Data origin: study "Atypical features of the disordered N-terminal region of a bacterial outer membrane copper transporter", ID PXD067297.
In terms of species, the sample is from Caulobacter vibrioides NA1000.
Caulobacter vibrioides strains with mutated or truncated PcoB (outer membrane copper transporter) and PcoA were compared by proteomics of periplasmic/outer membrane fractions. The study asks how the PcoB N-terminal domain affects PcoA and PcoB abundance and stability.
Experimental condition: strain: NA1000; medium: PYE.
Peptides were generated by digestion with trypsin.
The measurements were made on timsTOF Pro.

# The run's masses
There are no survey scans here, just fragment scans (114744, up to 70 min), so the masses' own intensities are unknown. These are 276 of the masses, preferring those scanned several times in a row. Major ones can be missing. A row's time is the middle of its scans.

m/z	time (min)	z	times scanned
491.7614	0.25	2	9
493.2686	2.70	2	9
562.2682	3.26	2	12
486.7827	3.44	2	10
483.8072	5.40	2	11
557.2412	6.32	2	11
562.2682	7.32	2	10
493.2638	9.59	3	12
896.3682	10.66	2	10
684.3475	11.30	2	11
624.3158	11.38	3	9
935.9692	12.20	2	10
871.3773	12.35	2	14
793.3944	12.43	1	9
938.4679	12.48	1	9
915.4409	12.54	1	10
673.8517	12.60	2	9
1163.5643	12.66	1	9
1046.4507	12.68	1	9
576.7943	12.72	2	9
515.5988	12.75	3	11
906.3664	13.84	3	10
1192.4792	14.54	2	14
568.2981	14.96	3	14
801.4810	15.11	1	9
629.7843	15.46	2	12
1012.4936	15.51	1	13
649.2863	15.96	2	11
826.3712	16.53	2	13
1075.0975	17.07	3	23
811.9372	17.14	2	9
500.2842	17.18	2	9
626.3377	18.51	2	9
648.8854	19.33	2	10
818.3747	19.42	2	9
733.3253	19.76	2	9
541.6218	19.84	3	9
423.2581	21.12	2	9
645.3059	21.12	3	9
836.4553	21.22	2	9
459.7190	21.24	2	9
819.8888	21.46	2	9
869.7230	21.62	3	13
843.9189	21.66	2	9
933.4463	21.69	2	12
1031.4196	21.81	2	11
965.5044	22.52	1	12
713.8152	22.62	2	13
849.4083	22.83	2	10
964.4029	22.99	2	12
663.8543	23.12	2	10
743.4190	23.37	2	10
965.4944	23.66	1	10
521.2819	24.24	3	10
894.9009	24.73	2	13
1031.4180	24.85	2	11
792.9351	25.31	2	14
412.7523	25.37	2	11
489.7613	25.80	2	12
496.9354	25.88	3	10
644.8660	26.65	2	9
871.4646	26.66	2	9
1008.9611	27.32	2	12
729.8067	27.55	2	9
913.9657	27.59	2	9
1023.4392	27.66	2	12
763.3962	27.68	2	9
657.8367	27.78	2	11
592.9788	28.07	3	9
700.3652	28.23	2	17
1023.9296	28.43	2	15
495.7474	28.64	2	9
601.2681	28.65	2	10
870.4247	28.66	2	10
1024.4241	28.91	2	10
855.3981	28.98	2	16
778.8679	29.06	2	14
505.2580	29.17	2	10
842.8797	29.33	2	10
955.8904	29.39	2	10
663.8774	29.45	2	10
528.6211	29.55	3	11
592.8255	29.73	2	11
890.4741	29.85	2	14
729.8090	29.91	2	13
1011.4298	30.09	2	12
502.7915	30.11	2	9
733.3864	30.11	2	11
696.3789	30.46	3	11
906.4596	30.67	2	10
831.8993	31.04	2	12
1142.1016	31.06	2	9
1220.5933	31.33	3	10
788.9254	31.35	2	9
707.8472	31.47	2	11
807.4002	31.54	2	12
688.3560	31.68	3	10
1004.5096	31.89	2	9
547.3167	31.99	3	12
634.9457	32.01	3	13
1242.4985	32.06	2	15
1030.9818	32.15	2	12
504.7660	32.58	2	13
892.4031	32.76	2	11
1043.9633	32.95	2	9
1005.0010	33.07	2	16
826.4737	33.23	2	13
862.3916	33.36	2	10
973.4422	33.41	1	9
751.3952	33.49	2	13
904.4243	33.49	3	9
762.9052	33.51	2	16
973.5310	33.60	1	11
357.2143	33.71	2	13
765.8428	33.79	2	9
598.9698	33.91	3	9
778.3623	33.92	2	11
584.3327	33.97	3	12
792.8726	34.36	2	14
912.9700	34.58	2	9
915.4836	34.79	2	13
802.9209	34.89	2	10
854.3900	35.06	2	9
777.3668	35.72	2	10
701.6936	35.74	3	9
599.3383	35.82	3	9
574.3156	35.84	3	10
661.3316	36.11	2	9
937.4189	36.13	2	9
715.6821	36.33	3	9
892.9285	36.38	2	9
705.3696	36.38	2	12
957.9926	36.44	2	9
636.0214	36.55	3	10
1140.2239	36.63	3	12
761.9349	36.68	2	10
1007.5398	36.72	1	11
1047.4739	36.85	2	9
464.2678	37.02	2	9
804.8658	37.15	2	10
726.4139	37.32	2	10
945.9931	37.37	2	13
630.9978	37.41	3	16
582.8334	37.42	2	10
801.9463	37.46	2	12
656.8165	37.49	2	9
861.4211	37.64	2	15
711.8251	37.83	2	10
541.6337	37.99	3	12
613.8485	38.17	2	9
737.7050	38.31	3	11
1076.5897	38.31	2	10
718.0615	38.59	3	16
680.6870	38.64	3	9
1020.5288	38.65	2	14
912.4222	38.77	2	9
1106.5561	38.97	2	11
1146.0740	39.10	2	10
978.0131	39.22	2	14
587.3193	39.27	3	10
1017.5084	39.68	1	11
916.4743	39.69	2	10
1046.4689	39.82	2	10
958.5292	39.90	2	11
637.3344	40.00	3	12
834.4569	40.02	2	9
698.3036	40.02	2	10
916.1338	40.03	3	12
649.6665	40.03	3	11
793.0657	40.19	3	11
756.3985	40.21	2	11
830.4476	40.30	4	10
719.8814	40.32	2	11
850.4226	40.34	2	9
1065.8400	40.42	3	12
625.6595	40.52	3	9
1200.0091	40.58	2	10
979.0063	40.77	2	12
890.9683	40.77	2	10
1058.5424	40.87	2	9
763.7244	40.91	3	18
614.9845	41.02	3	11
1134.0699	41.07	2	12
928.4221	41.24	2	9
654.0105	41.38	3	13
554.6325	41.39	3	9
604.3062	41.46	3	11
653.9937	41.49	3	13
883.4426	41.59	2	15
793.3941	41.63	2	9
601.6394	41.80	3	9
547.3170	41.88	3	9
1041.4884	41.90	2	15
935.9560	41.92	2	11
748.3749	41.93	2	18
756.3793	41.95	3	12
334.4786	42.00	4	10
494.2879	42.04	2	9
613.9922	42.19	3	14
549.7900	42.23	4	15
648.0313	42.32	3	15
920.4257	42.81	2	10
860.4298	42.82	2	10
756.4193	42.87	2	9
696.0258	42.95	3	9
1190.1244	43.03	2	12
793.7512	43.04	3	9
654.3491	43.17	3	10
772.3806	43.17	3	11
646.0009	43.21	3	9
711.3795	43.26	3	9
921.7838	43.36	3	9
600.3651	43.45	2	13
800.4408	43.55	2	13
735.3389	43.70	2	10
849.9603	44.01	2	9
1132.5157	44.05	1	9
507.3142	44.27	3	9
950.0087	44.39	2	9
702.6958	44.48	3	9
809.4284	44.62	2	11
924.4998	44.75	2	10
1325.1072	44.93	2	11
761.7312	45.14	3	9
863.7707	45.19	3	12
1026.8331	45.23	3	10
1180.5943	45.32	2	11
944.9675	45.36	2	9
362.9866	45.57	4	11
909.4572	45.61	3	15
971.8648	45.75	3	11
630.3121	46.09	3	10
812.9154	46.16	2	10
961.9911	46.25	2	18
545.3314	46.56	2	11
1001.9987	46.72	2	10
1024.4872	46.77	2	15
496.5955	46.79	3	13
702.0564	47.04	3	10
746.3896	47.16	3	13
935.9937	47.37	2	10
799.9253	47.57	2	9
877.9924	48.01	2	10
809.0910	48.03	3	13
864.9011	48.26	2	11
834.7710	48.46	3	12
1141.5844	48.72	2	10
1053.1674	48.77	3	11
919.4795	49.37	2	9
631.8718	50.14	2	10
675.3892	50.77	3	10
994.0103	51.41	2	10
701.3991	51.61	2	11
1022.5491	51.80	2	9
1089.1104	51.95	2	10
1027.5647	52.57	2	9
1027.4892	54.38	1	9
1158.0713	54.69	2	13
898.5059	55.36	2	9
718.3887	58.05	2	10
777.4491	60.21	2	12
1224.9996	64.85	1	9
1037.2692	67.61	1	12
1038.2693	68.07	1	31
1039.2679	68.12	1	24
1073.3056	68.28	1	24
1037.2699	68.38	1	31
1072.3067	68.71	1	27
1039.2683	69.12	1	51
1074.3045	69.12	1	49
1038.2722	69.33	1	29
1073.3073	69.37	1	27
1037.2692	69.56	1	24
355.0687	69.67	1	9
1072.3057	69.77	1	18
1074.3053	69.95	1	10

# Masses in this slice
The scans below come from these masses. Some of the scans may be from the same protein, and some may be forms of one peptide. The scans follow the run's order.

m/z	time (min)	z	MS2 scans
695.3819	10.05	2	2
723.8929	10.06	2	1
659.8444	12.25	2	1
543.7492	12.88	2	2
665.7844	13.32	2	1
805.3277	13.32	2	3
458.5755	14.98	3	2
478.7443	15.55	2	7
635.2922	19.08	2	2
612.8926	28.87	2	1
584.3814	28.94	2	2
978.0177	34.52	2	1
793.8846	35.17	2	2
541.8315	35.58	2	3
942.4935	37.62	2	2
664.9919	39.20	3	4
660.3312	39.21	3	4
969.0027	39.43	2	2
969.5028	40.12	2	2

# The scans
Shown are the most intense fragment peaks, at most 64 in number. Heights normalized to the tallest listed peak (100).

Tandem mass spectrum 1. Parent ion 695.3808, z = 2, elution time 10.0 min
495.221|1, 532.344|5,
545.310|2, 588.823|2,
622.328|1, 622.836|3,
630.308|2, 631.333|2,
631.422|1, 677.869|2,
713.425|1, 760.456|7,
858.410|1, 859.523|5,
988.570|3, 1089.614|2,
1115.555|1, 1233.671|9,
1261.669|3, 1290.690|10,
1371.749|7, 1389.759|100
Peptide call: VGGSTEVEVKEKK
ID confidence: 99%
Not ruled out: none
From: Chaperonin GroEL (groEL, B8H163)
Explained peaks: [(532.344, "y4"), (545.310, "y9++"), (588.823, "y10++"), (622.328, "b12++"), (630.308, "b7"), (760.456, "y6"), (858.410, "b9"), (859.523, "y7"), (988.570, "y8"), (1089.614, "y9"), (1115.555, "b11"), (1233.671, "y11"), (1290.690, "y12"), (1389.759, "parent")]

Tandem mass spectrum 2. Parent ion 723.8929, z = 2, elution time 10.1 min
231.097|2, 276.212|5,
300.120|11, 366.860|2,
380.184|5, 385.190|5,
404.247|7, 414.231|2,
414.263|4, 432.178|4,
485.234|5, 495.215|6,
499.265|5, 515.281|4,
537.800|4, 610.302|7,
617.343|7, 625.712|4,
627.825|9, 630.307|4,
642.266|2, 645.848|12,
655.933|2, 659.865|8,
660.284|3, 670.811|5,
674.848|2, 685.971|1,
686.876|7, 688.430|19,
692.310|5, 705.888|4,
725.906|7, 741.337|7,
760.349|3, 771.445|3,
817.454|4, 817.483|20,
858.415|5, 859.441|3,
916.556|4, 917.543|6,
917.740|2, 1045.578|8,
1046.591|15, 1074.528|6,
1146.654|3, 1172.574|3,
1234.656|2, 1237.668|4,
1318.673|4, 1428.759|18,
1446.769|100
Compared with scan 1, this peptide measures about 57.02 Da heavier. Shared peaks include that scan's b7 and b9. Shifted by that mass: scan 1's b11 to 1172.574, y6 to 817.483, y7 to 916.556, y8 to 1045.578, y9 to 1146.654.
Peptide call: VGGSTEVEVK[Carbamidomethyl]EKK
ID confidence: 75%
Not ruled out: none of these, probability 25%
From: Chaperonin GroEL (groEL, B8H163), if the peptide is right
Explained peaks: [(404.247, "y3"), (414.231, "internal EVK[Carbamidomethyl]"), (617.343, "y10++"), (630.307, "b7"), (645.848, "y11++"), (688.430, "y5"), (741.337, "b8-H2O"), (817.483, "y6"), (858.415, "b9"), (916.556, "y7"), (1045.578, "y8"), (1146.654, "y9"), (1172.574, "b11"), (1446.769, "parent")]

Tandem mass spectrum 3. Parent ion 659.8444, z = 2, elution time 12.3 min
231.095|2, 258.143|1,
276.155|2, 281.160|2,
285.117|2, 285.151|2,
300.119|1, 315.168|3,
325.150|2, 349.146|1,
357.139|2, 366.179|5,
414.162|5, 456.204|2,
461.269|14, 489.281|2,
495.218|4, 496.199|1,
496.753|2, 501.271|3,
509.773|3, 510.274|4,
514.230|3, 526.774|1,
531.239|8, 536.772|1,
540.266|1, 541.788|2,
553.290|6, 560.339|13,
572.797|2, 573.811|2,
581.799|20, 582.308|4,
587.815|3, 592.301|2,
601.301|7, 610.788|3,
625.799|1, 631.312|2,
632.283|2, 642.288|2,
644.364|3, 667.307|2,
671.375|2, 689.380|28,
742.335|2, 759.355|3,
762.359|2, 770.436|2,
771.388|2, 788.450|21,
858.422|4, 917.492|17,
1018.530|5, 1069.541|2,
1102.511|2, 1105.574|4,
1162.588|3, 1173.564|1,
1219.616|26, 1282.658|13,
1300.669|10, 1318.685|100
Compared with scan 1, this peptide measures about 71.07 Da lighter. The peaks in common include scan 1's b9. Moved by the same mass: scan 1's y4 to 461.269 (y3 here), y6 to 689.380 (y5 here), y7 to 788.450 (y6 here), y8 to 917.492 (y7 here), y9 to 1018.530 (y8 here).
Peptide call: VGGSTEVEVK[Carbamidomethyl]EK
ID confidence: 90%
Not ruled out: none
From: Chaperonin GroEL (groEL, B8H163)
Explained peaks: [(231.095, "internal TE"), (258.143, "y2-H2O"), (276.155, "y2"), (315.168, "internal K[Carbamidomethyl]E"), (461.269, "y3"), (509.773, "y8++"), (531.239, "b6"), (553.290, "y9++"), (560.339, "y4"), (572.797, "y10-H2O++"), (581.799, "y10++"), (601.301, "y11-H2O++"), (671.375, "y5-H2O"), (689.380, "y5"), (759.355, "b8"), (770.436, "y6-H2O"), (788.450, "y6"), (858.422, "b9"), (917.492, "y7"), (1018.530, "y8"), (1105.574, "y9"), (1162.588, "y10"), (1219.616, "y11"), (1318.685, "parent")]

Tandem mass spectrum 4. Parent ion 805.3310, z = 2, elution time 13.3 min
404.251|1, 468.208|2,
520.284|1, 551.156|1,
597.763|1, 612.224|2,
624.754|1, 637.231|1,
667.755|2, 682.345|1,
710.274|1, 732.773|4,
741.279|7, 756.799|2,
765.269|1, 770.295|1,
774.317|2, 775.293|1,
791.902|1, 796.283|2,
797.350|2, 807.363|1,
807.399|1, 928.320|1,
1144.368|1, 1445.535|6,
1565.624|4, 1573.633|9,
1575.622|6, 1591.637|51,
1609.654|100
Peptide call: QIEDTTSDYDKEK with a calcium ion in place of two protons (+37.947 Da); the site is not settled
ID confidence: 40%
Not ruled out: none of these, probability 60%
From: Chaperonin GroEL (groEL, B8H163), if the peptide is right
Explained peaks: [(404.251, "y3"), (468.208, "b4-H2O"), (667.755, "b11++"), (682.345, "y5"), (928.320, "b8"), (1445.535, "b12-H2O"), (1609.654, "parent")]

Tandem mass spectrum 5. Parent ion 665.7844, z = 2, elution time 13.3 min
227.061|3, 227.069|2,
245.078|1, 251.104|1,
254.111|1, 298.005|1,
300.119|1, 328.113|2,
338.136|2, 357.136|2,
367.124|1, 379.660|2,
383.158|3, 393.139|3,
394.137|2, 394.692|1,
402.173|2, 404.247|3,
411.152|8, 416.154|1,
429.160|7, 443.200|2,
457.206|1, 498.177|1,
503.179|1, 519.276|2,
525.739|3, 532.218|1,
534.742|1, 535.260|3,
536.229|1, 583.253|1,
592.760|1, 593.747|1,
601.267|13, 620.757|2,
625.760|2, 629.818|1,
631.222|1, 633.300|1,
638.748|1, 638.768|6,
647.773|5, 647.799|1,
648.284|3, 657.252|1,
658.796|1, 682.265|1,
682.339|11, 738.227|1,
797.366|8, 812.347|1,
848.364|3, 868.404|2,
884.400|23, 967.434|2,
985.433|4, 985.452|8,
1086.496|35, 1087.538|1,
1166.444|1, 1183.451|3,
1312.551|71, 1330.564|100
Peptide call: EDTTSDYDKEK
ID confidence: 99%
Not ruled out: none
From: Chaperonin GroEL (groEL, B8H163)
Explained peaks: [(227.069, "b2-H2O"), (245.078, "b2"), (328.113, "b3-H2O"), (404.247, "y3"), (429.160, "b4-H2O"), (519.276, "y4"), (534.742, "y9-H2O++"), (592.760, "y10-NH3++"), (601.267, "y10++"), (631.222, "b6-H2O"), (682.339, "y5"), (797.366, "y6"), (884.400, "y7"), (967.434, "y8-H2O"), (985.452, "y8"), (1086.496, "y9"), (1166.444, "b10-H2O"), (1330.564, "parent")]

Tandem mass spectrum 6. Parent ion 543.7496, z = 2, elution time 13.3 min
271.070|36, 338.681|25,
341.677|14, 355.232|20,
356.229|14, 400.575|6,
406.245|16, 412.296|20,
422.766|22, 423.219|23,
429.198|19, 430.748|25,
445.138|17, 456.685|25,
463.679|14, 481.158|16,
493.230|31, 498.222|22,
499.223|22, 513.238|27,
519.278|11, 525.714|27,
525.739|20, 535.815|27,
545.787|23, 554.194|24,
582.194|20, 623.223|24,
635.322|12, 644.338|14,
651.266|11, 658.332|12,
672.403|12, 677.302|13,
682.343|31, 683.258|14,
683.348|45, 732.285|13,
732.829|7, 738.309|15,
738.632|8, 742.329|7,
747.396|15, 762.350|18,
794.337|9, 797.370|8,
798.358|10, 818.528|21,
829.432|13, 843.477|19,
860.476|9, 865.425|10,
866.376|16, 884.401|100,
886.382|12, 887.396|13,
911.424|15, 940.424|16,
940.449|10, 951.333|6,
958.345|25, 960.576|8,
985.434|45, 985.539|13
Compared with scan 5, this peptide measures about 244.07 Da lighter. The peaks in common include scan 5's y4, y5, y6 and y7.
Peptide call: TTSDYDKEK
ID confidence: 99%
Not ruled out: none
From: Chaperonin GroEL (groEL, B8H163)
Explained peaks: [(341.677, "y5++"), (481.158, "internal SDYD"), (493.230, "y8++"), (519.278, "y4"), (682.343, "y5"), (683.258, "b6"), (797.370, "y6"), (884.401, "y7")]

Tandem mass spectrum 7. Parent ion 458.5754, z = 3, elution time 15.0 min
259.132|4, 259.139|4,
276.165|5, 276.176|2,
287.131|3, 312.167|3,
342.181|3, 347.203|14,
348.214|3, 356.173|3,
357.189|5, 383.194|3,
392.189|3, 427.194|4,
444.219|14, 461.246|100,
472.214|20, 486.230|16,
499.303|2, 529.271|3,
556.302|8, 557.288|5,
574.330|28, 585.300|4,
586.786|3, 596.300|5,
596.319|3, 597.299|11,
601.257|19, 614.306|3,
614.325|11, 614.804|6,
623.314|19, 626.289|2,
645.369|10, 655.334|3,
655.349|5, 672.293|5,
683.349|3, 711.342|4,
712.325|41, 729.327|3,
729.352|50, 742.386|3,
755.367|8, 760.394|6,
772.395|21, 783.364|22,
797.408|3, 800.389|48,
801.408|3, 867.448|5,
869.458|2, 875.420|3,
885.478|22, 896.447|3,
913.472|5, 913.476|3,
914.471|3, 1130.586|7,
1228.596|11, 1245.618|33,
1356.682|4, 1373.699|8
Peptide call: KDRVDDALNATR
ID confidence: 99%
Not ruled out: none
From: Chaperonin GroEL (groEL, B8H163)
Explained peaks: [(259.139, "y2-NH3"), (276.165, "y2"), (347.203, "y3"), (356.173, "b6-H2O++"), (392.189, "b7-NH3++"), (444.219, "y4-NH3"), (461.246, "y4"), (486.230, "internal DRVD"), (499.303, "b4"), (557.288, "y10-NH3++"), (574.330, "y5"), (596.319, "b5-H2O"), (597.299, "b5-NH3"), (614.306, "y11-H2O++"), (614.325, "b5"), (614.804, "y11-NH3++"), (623.314, "y11++"), (645.369, "y6"), (711.342, "b6-H2O"), (712.325, "b6-NH3"), (729.352, "b6"), (742.386, "y7-H2O"), (760.394, "y7"), (772.395, "a7"), (783.364, "b7-NH3"), (800.389, "b7"), (875.420, "y8"), (885.478, "a8"), (896.447, "b8-NH3"), (913.472, "b8"), (914.471, "b8 13C"), (1130.586, "y10"), (1228.596, "y11-NH3"), (1245.618, "y11")]

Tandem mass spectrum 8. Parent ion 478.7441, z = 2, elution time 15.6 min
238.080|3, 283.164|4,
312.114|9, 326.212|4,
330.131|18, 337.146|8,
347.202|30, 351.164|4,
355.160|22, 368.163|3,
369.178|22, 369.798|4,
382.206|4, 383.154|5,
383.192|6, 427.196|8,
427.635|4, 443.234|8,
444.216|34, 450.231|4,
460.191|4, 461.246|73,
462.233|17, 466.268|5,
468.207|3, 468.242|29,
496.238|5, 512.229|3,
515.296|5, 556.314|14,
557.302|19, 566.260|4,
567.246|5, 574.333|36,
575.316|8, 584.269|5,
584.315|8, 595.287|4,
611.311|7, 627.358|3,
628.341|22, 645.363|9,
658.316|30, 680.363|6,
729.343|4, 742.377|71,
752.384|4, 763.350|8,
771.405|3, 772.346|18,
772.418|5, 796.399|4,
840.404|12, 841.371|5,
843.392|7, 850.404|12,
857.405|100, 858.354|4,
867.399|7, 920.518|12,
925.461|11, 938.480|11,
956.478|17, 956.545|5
Relative to scan 7, this peptide measures about 417.23 Da lighter. Shared peaks include that scan's y3, y4, y5 and y6. Shifted by that mass: scan 7's b6 to 312.114 (b3 here), b7 to 383.154 (b4 here), b8 to 496.238 (b5 here).
Peptide call: VDD[Dehydrated]ALNATR
ID confidence: 90%
Not ruled out: none
From: Chaperonin GroEL (groEL, B8H163)
Explained peaks: [(312.114, "b3"), (347.202, "y3"), (355.160, "a4"), (383.154, "b4"), (443.234, "y4-H2O"), (444.216, "y4-NH3"), (461.246, "y4"), (468.242, "a5"), (496.238, "b5"), (556.314, "y5-H2O"), (557.302, "y5-NH3"), (574.333, "y5"), (627.358, "y6-H2O"), (628.341, "y6-NH3"), (645.363, "y6"), (742.377, "y7"), (857.405, "y8"), (956.478, "parent")]

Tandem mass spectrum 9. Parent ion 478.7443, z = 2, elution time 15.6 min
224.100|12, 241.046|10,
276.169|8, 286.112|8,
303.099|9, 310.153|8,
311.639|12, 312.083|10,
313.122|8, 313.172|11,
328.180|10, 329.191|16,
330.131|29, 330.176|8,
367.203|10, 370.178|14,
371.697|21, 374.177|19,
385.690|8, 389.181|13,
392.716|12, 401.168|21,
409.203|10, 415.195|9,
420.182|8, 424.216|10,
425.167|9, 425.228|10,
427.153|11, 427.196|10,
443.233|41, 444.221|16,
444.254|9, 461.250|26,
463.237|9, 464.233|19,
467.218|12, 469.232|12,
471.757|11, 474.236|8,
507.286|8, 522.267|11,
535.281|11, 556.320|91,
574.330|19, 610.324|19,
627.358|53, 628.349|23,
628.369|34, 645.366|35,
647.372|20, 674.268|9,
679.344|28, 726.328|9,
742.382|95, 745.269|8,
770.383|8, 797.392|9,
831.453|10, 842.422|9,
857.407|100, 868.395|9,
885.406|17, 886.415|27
Peptide call: unknown

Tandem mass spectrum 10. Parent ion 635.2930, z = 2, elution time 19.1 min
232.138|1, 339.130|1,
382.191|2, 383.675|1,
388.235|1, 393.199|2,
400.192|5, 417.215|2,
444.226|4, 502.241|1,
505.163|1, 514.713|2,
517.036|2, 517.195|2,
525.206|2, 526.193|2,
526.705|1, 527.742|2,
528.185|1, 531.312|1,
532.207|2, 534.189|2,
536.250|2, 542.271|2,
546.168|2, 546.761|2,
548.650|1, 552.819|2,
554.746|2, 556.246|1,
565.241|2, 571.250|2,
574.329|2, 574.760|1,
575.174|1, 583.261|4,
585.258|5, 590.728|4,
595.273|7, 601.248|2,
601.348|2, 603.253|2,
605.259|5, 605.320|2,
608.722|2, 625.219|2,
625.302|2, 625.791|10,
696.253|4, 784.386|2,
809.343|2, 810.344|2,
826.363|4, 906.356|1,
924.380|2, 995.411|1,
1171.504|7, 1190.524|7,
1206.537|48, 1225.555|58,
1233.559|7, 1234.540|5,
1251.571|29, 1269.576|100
Peptide call: no reliable match

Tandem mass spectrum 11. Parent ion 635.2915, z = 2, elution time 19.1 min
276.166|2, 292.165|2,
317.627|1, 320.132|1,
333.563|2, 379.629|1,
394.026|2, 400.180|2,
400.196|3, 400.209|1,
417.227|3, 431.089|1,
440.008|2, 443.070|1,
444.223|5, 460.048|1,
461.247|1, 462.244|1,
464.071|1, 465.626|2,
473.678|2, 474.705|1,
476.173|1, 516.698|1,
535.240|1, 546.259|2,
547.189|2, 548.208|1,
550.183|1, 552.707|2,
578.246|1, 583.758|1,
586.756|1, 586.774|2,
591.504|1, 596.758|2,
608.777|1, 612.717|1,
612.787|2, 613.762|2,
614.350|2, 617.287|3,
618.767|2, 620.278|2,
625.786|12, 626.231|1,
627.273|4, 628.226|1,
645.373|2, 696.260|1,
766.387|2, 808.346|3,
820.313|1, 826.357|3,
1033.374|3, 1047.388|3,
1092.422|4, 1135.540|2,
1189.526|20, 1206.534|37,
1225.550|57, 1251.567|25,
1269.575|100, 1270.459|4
Peptide call: DRVDDALNATR and an aluminium ion in place of three protons (+23.958 Da), position not fixed by the fragments
ID confidence: 30%
Not ruled out: none of these, probability 70%
From: Chaperonin GroEL (groEL, B8H163), if the peptide is right
Explained peaks: [(276.166, "y2"), (444.223, "y4-NH3"), (461.247, "y4"), (645.373, "y6"), (696.260, "b6"), (1269.575, "parent")]

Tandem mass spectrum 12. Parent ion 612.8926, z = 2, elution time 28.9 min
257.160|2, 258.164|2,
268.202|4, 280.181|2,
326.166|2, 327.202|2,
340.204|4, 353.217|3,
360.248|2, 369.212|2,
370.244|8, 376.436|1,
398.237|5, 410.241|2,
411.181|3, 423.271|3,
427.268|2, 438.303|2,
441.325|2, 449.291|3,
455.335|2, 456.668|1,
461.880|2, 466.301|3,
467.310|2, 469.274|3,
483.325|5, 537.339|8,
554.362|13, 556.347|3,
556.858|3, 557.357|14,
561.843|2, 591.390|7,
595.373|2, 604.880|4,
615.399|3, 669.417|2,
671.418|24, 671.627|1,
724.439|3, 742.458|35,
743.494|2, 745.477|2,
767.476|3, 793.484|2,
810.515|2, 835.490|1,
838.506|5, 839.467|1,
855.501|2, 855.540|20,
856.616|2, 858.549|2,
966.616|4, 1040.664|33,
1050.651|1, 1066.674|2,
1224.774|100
Peptide call: LAK[Carbamidomethyl]LAGGVAVIR
ID confidence: 90%
Not ruled out: none
From: Chaperonin GroEL (groEL, B8H163)
Explained peaks: [(257.160, "internal AK[Carbamidomethyl]"), (327.202, "internal GVAV"), (353.217, "b3-NH3"), (370.244, "b3"), (427.268, "internal K[Carbamidomethyl]LAG"), (455.335, "a4"), (466.301, "b4-NH3"), (483.325, "b4"), (537.339, "b5-NH3"), (554.362, "b5"), (556.347, "y11++"), (671.418, "y7"), (742.458, "y8"), (767.476, "b8"), (810.515, "a9"), (838.506, "b9"), (855.540, "y9"), (1040.664, "y10"), (1050.651, "b11"), (1224.774, "parent")]

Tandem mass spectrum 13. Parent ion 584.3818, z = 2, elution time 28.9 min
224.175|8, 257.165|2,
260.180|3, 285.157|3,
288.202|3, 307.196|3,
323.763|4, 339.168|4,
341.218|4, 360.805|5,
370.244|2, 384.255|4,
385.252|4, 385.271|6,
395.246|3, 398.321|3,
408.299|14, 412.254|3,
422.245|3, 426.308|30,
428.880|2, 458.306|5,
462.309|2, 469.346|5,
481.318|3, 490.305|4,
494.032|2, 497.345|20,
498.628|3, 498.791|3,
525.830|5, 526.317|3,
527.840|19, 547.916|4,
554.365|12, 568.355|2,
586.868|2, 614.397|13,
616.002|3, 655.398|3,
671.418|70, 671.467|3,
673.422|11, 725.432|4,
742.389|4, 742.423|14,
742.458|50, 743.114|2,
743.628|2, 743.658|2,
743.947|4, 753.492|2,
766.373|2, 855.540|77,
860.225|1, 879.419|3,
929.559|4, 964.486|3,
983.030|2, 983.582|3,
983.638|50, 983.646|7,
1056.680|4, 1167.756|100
Against scan 12, the neutral mass is about 57.02 Da lighter. Shared peaks include scan 12's y7, y8 and y9. Moved by the same mass, divided by the ion's charge: that scan's b4 to 426.308, b5 to 497.345, y10 to 983.638, y11++ to 527.840.
Peptide call: LAKLAGGVAVIR
ID confidence: 99%
Not ruled out: none
From: Chaperonin GroEL (groEL, B8H163)
Explained peaks: [(285.157, "internal AGGV"), (288.202, "y2"), (370.244, "y3-NH3"), (408.299, "b4-H2O"), (426.308, "b4"), (458.306, "y4"), (469.346, "a5"), (497.345, "b5"), (527.840, "y11++"), (554.365, "b6"), (614.397, "y6"), (671.418, "y7"), (725.432, "y8-NH3"), (742.458, "y8"), (855.540, "y9"), (983.638, "y10"), (1167.756, "parent")]

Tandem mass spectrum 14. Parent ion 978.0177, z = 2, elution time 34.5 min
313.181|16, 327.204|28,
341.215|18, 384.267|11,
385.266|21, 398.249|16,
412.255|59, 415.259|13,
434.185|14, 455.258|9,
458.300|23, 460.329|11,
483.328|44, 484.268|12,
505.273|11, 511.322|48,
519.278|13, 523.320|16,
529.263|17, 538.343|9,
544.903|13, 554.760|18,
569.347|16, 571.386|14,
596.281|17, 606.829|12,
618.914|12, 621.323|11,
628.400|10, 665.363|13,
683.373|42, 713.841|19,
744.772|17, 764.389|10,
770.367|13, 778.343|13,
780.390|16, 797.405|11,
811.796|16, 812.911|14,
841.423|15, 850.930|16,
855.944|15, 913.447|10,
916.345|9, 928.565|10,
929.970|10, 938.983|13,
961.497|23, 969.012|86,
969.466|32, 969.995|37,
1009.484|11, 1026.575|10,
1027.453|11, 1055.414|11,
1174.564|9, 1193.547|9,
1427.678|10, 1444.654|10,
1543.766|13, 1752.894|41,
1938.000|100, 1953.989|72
Peptide call: ALAGVVGDNDDQTAGIAIVR
ID confidence: 90%
Not ruled out: none
From: Chaperonin GroEL (groEL, B8H163)
Explained peaks: [(327.204, "internal AGVV"), (341.215, "internal LAGV"), (412.255, "b5"), (458.300, "y4"), (483.328, "a6"), (511.322, "b6"), (571.386, "y5"), (665.363, "b8-H2O"), (683.373, "b8"), (713.841, "y14-H2O++"), (780.390, "b9-NH3"), (797.405, "b9"), (812.911, "y16-H2O++"), (841.423, "y17-H2O++"), (928.565, "y9"), (969.012, "parent-H2O++"), (1026.575, "y10-NH3"), (1027.453, "b11"), (1427.678, "y14-NH3"), (1543.766, "y15"), (1752.894, "y18-H2O")]

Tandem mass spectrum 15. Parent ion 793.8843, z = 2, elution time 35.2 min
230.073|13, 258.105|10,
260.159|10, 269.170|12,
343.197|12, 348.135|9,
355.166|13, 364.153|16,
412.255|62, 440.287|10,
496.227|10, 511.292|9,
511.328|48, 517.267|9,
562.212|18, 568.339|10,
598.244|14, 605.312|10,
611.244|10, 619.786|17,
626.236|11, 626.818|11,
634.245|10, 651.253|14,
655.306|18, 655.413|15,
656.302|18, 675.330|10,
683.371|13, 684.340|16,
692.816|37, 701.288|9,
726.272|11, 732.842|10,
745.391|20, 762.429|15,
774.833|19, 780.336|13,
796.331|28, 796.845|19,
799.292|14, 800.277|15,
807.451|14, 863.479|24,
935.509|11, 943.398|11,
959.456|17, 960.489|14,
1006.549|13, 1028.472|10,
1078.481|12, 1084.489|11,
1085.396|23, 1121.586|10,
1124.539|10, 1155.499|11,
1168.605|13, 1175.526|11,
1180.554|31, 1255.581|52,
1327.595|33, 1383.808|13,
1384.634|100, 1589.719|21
Compared with scan 14, the neutral mass is about 368.27 Da lighter. Recurring here: that scan's b5, b6 and b8.
Peptide call: ALAGVVGDNDDQTAGIA
ID confidence: 80%
Not ruled out: none of these, probability 20%
From: Chaperonin GroEL (groEL, B8H163), if the peptide is right
Explained peaks: [(260.159, "y3"), (343.197, "internal TAGI"), (412.255, "b5"), (511.328, "b6"), (568.339, "b7"), (675.330, "y7"), (683.371, "b8"), (1175.526, "y12"), (1327.595, "b14"), (1384.634, "b15")]

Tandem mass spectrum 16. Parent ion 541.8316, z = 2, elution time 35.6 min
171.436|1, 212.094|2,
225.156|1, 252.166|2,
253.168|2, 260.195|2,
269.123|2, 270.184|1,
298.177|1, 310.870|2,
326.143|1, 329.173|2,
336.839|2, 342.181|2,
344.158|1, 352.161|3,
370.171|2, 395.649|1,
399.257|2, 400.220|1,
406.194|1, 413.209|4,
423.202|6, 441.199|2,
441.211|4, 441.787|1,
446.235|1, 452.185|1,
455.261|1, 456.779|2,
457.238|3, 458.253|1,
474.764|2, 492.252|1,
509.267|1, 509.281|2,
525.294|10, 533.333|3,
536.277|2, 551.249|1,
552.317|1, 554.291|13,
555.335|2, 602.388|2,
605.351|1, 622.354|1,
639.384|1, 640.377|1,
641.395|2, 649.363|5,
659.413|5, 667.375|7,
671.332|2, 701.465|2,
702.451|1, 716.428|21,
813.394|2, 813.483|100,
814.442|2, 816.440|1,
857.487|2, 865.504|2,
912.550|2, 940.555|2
Peptide call: GIVPGGGTALLK
ID confidence: 99%
Not ruled out: none
From: Chaperonin GroEL (groEL, B8H163)
Explained peaks: [(252.166, "b3-H2O"), (260.195, "y2"), (269.123, "internal PGGG"), (270.184, "b3"), (370.171, "internal PGGGT"), (399.257, "internal TALL"), (441.211, "internal PGGGTA"), (456.779, "y10++"), (602.388, "y6"), (641.395, "y7-H2O"), (659.413, "y7"), (716.428, "y8"), (813.483, "y9"), (912.550, "y10")]

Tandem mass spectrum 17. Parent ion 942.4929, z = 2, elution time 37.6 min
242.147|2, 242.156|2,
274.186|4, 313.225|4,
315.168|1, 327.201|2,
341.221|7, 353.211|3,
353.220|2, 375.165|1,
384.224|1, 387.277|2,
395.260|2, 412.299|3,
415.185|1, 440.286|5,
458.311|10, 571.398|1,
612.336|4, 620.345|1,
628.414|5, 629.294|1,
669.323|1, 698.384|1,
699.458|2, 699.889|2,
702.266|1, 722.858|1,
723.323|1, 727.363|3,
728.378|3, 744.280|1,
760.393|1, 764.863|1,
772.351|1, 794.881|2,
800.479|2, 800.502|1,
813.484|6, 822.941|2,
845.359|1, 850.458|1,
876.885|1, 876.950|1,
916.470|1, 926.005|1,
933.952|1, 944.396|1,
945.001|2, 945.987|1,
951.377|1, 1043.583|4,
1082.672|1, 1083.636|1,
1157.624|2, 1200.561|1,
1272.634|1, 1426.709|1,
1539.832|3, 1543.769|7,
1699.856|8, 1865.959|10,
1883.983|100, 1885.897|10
Against scan 14, the neutral mass is about 71.05 Da lighter. Recurring here: that scan's y4, y5 and y15. Shifted by that mass: that scan's b8 to 612.336 (b7 here).
Peptide call: LAGVVGDNDDQTAGIAIVR
ID confidence: 98%
Not ruled out: none
From: Chaperonin GroEL (groEL, B8H163)
Explained peaks: [(242.147, "b3"), (274.186, "y2"), (313.225, "a4"), (327.201, "internal AGVV"), (341.221, "b4"), (387.277, "y3"), (440.286, "b5"), (458.311, "y4"), (571.398, "y5"), (612.336, "b7"), (628.414, "y6"), (699.458, "y7"), (722.858, "y14++"), (800.502, "y8"), (876.950, "y18-H2O++"), (1043.583, "y10"), (1272.634, "y12"), (1426.709, "b15"), (1543.769, "y15"), (1699.856, "y17"), (1883.983, "parent")]

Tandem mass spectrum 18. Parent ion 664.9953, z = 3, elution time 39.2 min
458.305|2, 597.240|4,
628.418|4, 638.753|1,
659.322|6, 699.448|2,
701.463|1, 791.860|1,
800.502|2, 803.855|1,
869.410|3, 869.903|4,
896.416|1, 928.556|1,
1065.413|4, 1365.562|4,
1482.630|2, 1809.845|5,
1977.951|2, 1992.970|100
Peptide call: ALAGVVGDNDDQTAGIAIVR and a potassium ion in place of a proton (+37.956 Da), position not fixed by the fragments
ID confidence: 40%
Not ruled out: none of these, probability 60%
From: Chaperonin GroEL (groEL, B8H163), if the peptide is right
Explained peaks: [(458.305, "y4"), (628.418, "y6"), (659.322, "parent-NH3+++"), (699.448, "y7"), (800.502, "y8"), (869.410, "y17++"), (896.416, "y18-NH3++"), (928.556, "y9"), (1065.413, "b11"), (1365.562, "b14"), (1482.630, "y14"), (1992.970, "parent")]

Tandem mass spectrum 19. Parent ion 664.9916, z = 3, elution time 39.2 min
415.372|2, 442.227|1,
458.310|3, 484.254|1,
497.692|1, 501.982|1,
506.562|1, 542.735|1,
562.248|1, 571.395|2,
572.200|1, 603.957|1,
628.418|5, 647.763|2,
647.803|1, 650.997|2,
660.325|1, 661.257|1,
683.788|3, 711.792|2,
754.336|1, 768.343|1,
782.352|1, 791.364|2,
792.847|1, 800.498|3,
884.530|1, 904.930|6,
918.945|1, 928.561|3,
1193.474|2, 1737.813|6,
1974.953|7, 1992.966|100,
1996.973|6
Peptide call: ALAGVVGDNDDQTAGIAIVR, carrying a calcium ion in place of two protons (+37.947 Da) at an undetermined site
ID confidence: 40%
Not ruled out: none of these, probability 60%
From: Chaperonin GroEL (groEL, B8H163), if the peptide is right
Explained peaks: [(458.310, "y4"), (571.395, "y5"), (628.418, "y6"), (782.352, "y15-H2O++"), (791.364, "y15++"), (800.498, "y8"), (904.930, "y18++"), (928.561, "y9"), (1193.474, "b12"), (1737.813, "y17"), (1992.966, "parent")]

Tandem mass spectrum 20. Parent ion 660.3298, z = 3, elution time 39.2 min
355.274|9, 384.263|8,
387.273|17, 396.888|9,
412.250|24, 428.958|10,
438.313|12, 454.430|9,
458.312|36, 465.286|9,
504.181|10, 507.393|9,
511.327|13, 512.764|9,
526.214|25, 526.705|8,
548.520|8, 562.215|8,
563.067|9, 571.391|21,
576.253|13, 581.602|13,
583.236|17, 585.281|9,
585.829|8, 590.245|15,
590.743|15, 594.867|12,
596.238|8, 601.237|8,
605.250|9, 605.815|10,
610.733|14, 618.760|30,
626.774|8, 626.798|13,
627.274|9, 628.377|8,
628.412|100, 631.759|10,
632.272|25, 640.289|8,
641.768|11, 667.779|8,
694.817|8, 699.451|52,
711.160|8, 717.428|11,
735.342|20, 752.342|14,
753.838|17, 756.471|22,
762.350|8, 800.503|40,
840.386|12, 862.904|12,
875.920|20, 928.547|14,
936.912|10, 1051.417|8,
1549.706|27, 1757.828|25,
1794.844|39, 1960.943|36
Relative to scan 14, the neutral mass is about 23.95 Da heavier. Recurring here: scan 14's b5, b6, y4, y5 and y9. Moved by the same mass: scan 14's b11 to 1051.417.
Peptide call: ALAGVVGDNDDQTAGIAIVR, carrying an aluminium ion in place of three protons (+23.958 Da) at an undetermined site
ID confidence: 90%
Not ruled out: none
From: Chaperonin GroEL (groEL, B8H163)
Explained peaks: [(384.263, "a5"), (387.273, "y3"), (412.250, "b5"), (458.312, "y4"), (511.327, "b6"), (571.391, "y5"), (628.412, "y6"), (699.451, "y7"), (800.503, "y8"), (928.547, "y9"), (1051.417, "b11"), (1549.706, "y15-H2O"), (1794.844, "y18")]

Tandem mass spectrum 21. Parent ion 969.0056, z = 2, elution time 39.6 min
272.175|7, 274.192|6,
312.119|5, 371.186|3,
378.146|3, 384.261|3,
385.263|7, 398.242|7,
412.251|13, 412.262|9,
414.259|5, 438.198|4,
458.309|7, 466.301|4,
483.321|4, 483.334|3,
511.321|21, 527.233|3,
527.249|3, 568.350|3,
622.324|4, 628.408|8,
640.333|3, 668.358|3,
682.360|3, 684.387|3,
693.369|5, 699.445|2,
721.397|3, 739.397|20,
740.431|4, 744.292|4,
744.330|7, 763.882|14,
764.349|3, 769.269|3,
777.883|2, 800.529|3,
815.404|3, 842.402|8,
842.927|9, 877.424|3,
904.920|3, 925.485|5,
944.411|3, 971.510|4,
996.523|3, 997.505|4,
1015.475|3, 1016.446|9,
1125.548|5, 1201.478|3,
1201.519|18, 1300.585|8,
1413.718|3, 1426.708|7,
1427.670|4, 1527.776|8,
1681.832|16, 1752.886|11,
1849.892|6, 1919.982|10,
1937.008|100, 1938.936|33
Peptide call: ALAGVVGDNDDQT[Dehydrated]AGIAIVR
ID confidence: 10%
Not ruled out: ALAGVVGDNDD[Dehydrated]QTAGIAIVR, probability 10%; ALAGVVGDND[Dehydrated]DQTAGIAIVR, probability 10%; ALAGVVGD[Dehydrated]NDDQTAGIAIVR, probability 10%; none of these, probability 60%
Localization is not certain.
From: Chaperonin GroEL (groEL, B8H163), if the peptide is right
Explained peaks under the best match: [(274.192, "y2"), (384.261, "a5"), (412.251, "b5"), (458.309, "y4"), (511.321, "b6"), (568.350, "b7"), (628.408, "y6"), (699.445, "y7"), (1426.708, "y14"), (1681.832, "y17"), (1752.886, "y18"), (1937.008, "parent")]

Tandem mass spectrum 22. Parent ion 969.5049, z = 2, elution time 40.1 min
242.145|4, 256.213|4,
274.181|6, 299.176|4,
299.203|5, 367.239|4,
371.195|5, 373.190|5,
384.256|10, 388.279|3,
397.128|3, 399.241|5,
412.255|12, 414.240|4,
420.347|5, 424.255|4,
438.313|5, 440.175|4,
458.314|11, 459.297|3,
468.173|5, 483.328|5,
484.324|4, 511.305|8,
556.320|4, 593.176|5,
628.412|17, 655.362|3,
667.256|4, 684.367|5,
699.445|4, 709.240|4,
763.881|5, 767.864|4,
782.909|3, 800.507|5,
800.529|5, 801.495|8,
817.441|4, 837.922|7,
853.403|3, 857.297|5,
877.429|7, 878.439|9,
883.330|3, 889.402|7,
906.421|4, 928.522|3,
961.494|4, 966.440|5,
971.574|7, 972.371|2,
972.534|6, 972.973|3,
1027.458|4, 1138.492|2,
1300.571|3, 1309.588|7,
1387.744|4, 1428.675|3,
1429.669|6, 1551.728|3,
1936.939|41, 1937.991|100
Peptide call: ALAGVVGDN[Ammonia-loss]DDQTAGIAIVR
ID confidence: 20%
Not ruled out: ALAGVVGDNDDQ[Ammonia-loss]TAGIAIVR, probability 20%; none of these, probability 60%
Localization is not certain.
From: Chaperonin GroEL (groEL, B8H163), if the peptide is right
Explained peaks under the best match: [(412.255, "b5"), (458.314, "y4"), (628.412, "y6"), (699.445, "y7"), (763.881, "y15++"), (800.507, "y8"), (877.429, "y18++"), (1138.492, "b12"), (1551.728, "b17"), (1937.991, "parent")]

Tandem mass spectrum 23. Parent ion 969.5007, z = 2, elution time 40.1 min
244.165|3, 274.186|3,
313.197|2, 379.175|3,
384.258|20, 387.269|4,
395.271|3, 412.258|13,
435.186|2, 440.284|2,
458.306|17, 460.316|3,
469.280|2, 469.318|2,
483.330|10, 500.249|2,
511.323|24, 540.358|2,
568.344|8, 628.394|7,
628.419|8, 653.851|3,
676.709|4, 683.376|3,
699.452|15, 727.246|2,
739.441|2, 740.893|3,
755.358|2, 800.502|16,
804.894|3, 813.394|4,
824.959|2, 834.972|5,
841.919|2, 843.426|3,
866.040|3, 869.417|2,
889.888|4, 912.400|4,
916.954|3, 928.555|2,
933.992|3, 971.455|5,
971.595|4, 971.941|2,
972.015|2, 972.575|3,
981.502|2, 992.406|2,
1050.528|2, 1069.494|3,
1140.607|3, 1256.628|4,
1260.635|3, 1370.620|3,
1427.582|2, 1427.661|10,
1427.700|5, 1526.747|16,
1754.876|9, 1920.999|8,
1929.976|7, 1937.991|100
Relative to scan 14, this peptide measures about 17.03 Da lighter. Recurring here: that scan's b5, b6, b8, y4 and y9. Moved by the same mass: scan 14's y15 to 1526.747.
Peptide call: ALAGVVGDN[Ammonia-loss]DDQTAGIAIVR
ID confidence: 70%
Not ruled out: none of these, probability 30%
From: Chaperonin GroEL (groEL, B8H163), if the peptide is right
Explained peaks: [(274.186, "y2"), (384.258, "a5"), (387.269, "y3"), (412.258, "b5"), (458.306, "y4"), (483.330, "a6"), (511.323, "b6"), (568.344, "b7"), (628.419, "y6"), (683.376, "b8"), (699.452, "y7"), (755.358, "y15-NH3++"), (800.502, "y8"), (804.894, "y16-NH3++"), (813.394, "y16++"), (841.919, "y17++"), (928.555, "y9"), (933.992, "y19++"), (1140.607, "y11-H2O"), (1427.661, "y14"), (1526.747, "y15"), (1937.991, "parent")]

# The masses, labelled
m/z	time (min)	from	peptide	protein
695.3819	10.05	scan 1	VGGSTEVEVKEKK	groEL
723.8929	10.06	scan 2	VGGSTEVEVK[Carbamidomethyl]EKK (uncertain)	groEL, if the peptide is right
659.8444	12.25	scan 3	VGGSTEVEVK[Carbamidomethyl]EK	groEL
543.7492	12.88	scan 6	TTSDYDKEK	groEL
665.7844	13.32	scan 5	EDTTSDYDKEK	groEL
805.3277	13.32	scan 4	QIEDTTSDYDKEK, carrying a calcium ion in place of two protons (+37.947 Da) at an undetermined site (only a guess)	groEL, if the peptide is right
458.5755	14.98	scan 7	KDRVDDALNATR	groEL
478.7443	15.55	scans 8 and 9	VDD[Dehydrated]ALNATR	groEL
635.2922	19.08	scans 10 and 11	DRVDDALNATR + an aluminium ion in place of three protons (+23.958 Da) (site open) (only a guess)	groEL, if the peptide is right
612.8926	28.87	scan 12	LAK[Carbamidomethyl]LAGGVAVIR	groEL
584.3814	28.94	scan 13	LAKLAGGVAVIR	groEL
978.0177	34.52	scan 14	ALAGVVGDNDDQTAGIAIVR	groEL
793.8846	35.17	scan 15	ALAGVVGDNDDQTAGIA (uncertain)	groEL, if the peptide is right
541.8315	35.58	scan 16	GIVPGGGTALLK	groEL
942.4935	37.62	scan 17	LAGVVGDNDDQTAGIAIVR	groEL
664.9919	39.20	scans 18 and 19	ALAGVVGDNDDQTAGIAIVR with a calcium ion in place of two protons (+37.947 Da) (unlocalised) (only a guess)	groEL, if the peptide is right
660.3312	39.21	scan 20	ALAGVVGDNDDQTAGIAIVR and an aluminium ion in place of three protons (+23.958 Da), position not fixed by the fragments	groEL
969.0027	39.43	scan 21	ALAGVVGDNDDQT[Dehydrated]AGIAIVR (only a guess)	groEL, if the peptide is right
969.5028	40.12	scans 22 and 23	ALAGVVGDN[Ammonia-loss]DDQTAGIAIVR (uncertain)	groEL, if the peptide is right

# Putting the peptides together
- Scans 1, 3, 5, 6, 7, 8, 12, 13, 14, 16, 17 and 20: 10 peptides of Chaperonin GroEL (groEL, B8H163). These scans cover residues 354-364, 369-404, 410-421 and 425-444 of its 547 residues. Scans 2, 4, 11, 15, 18, 19, 21, 22 and 23 may belong here too.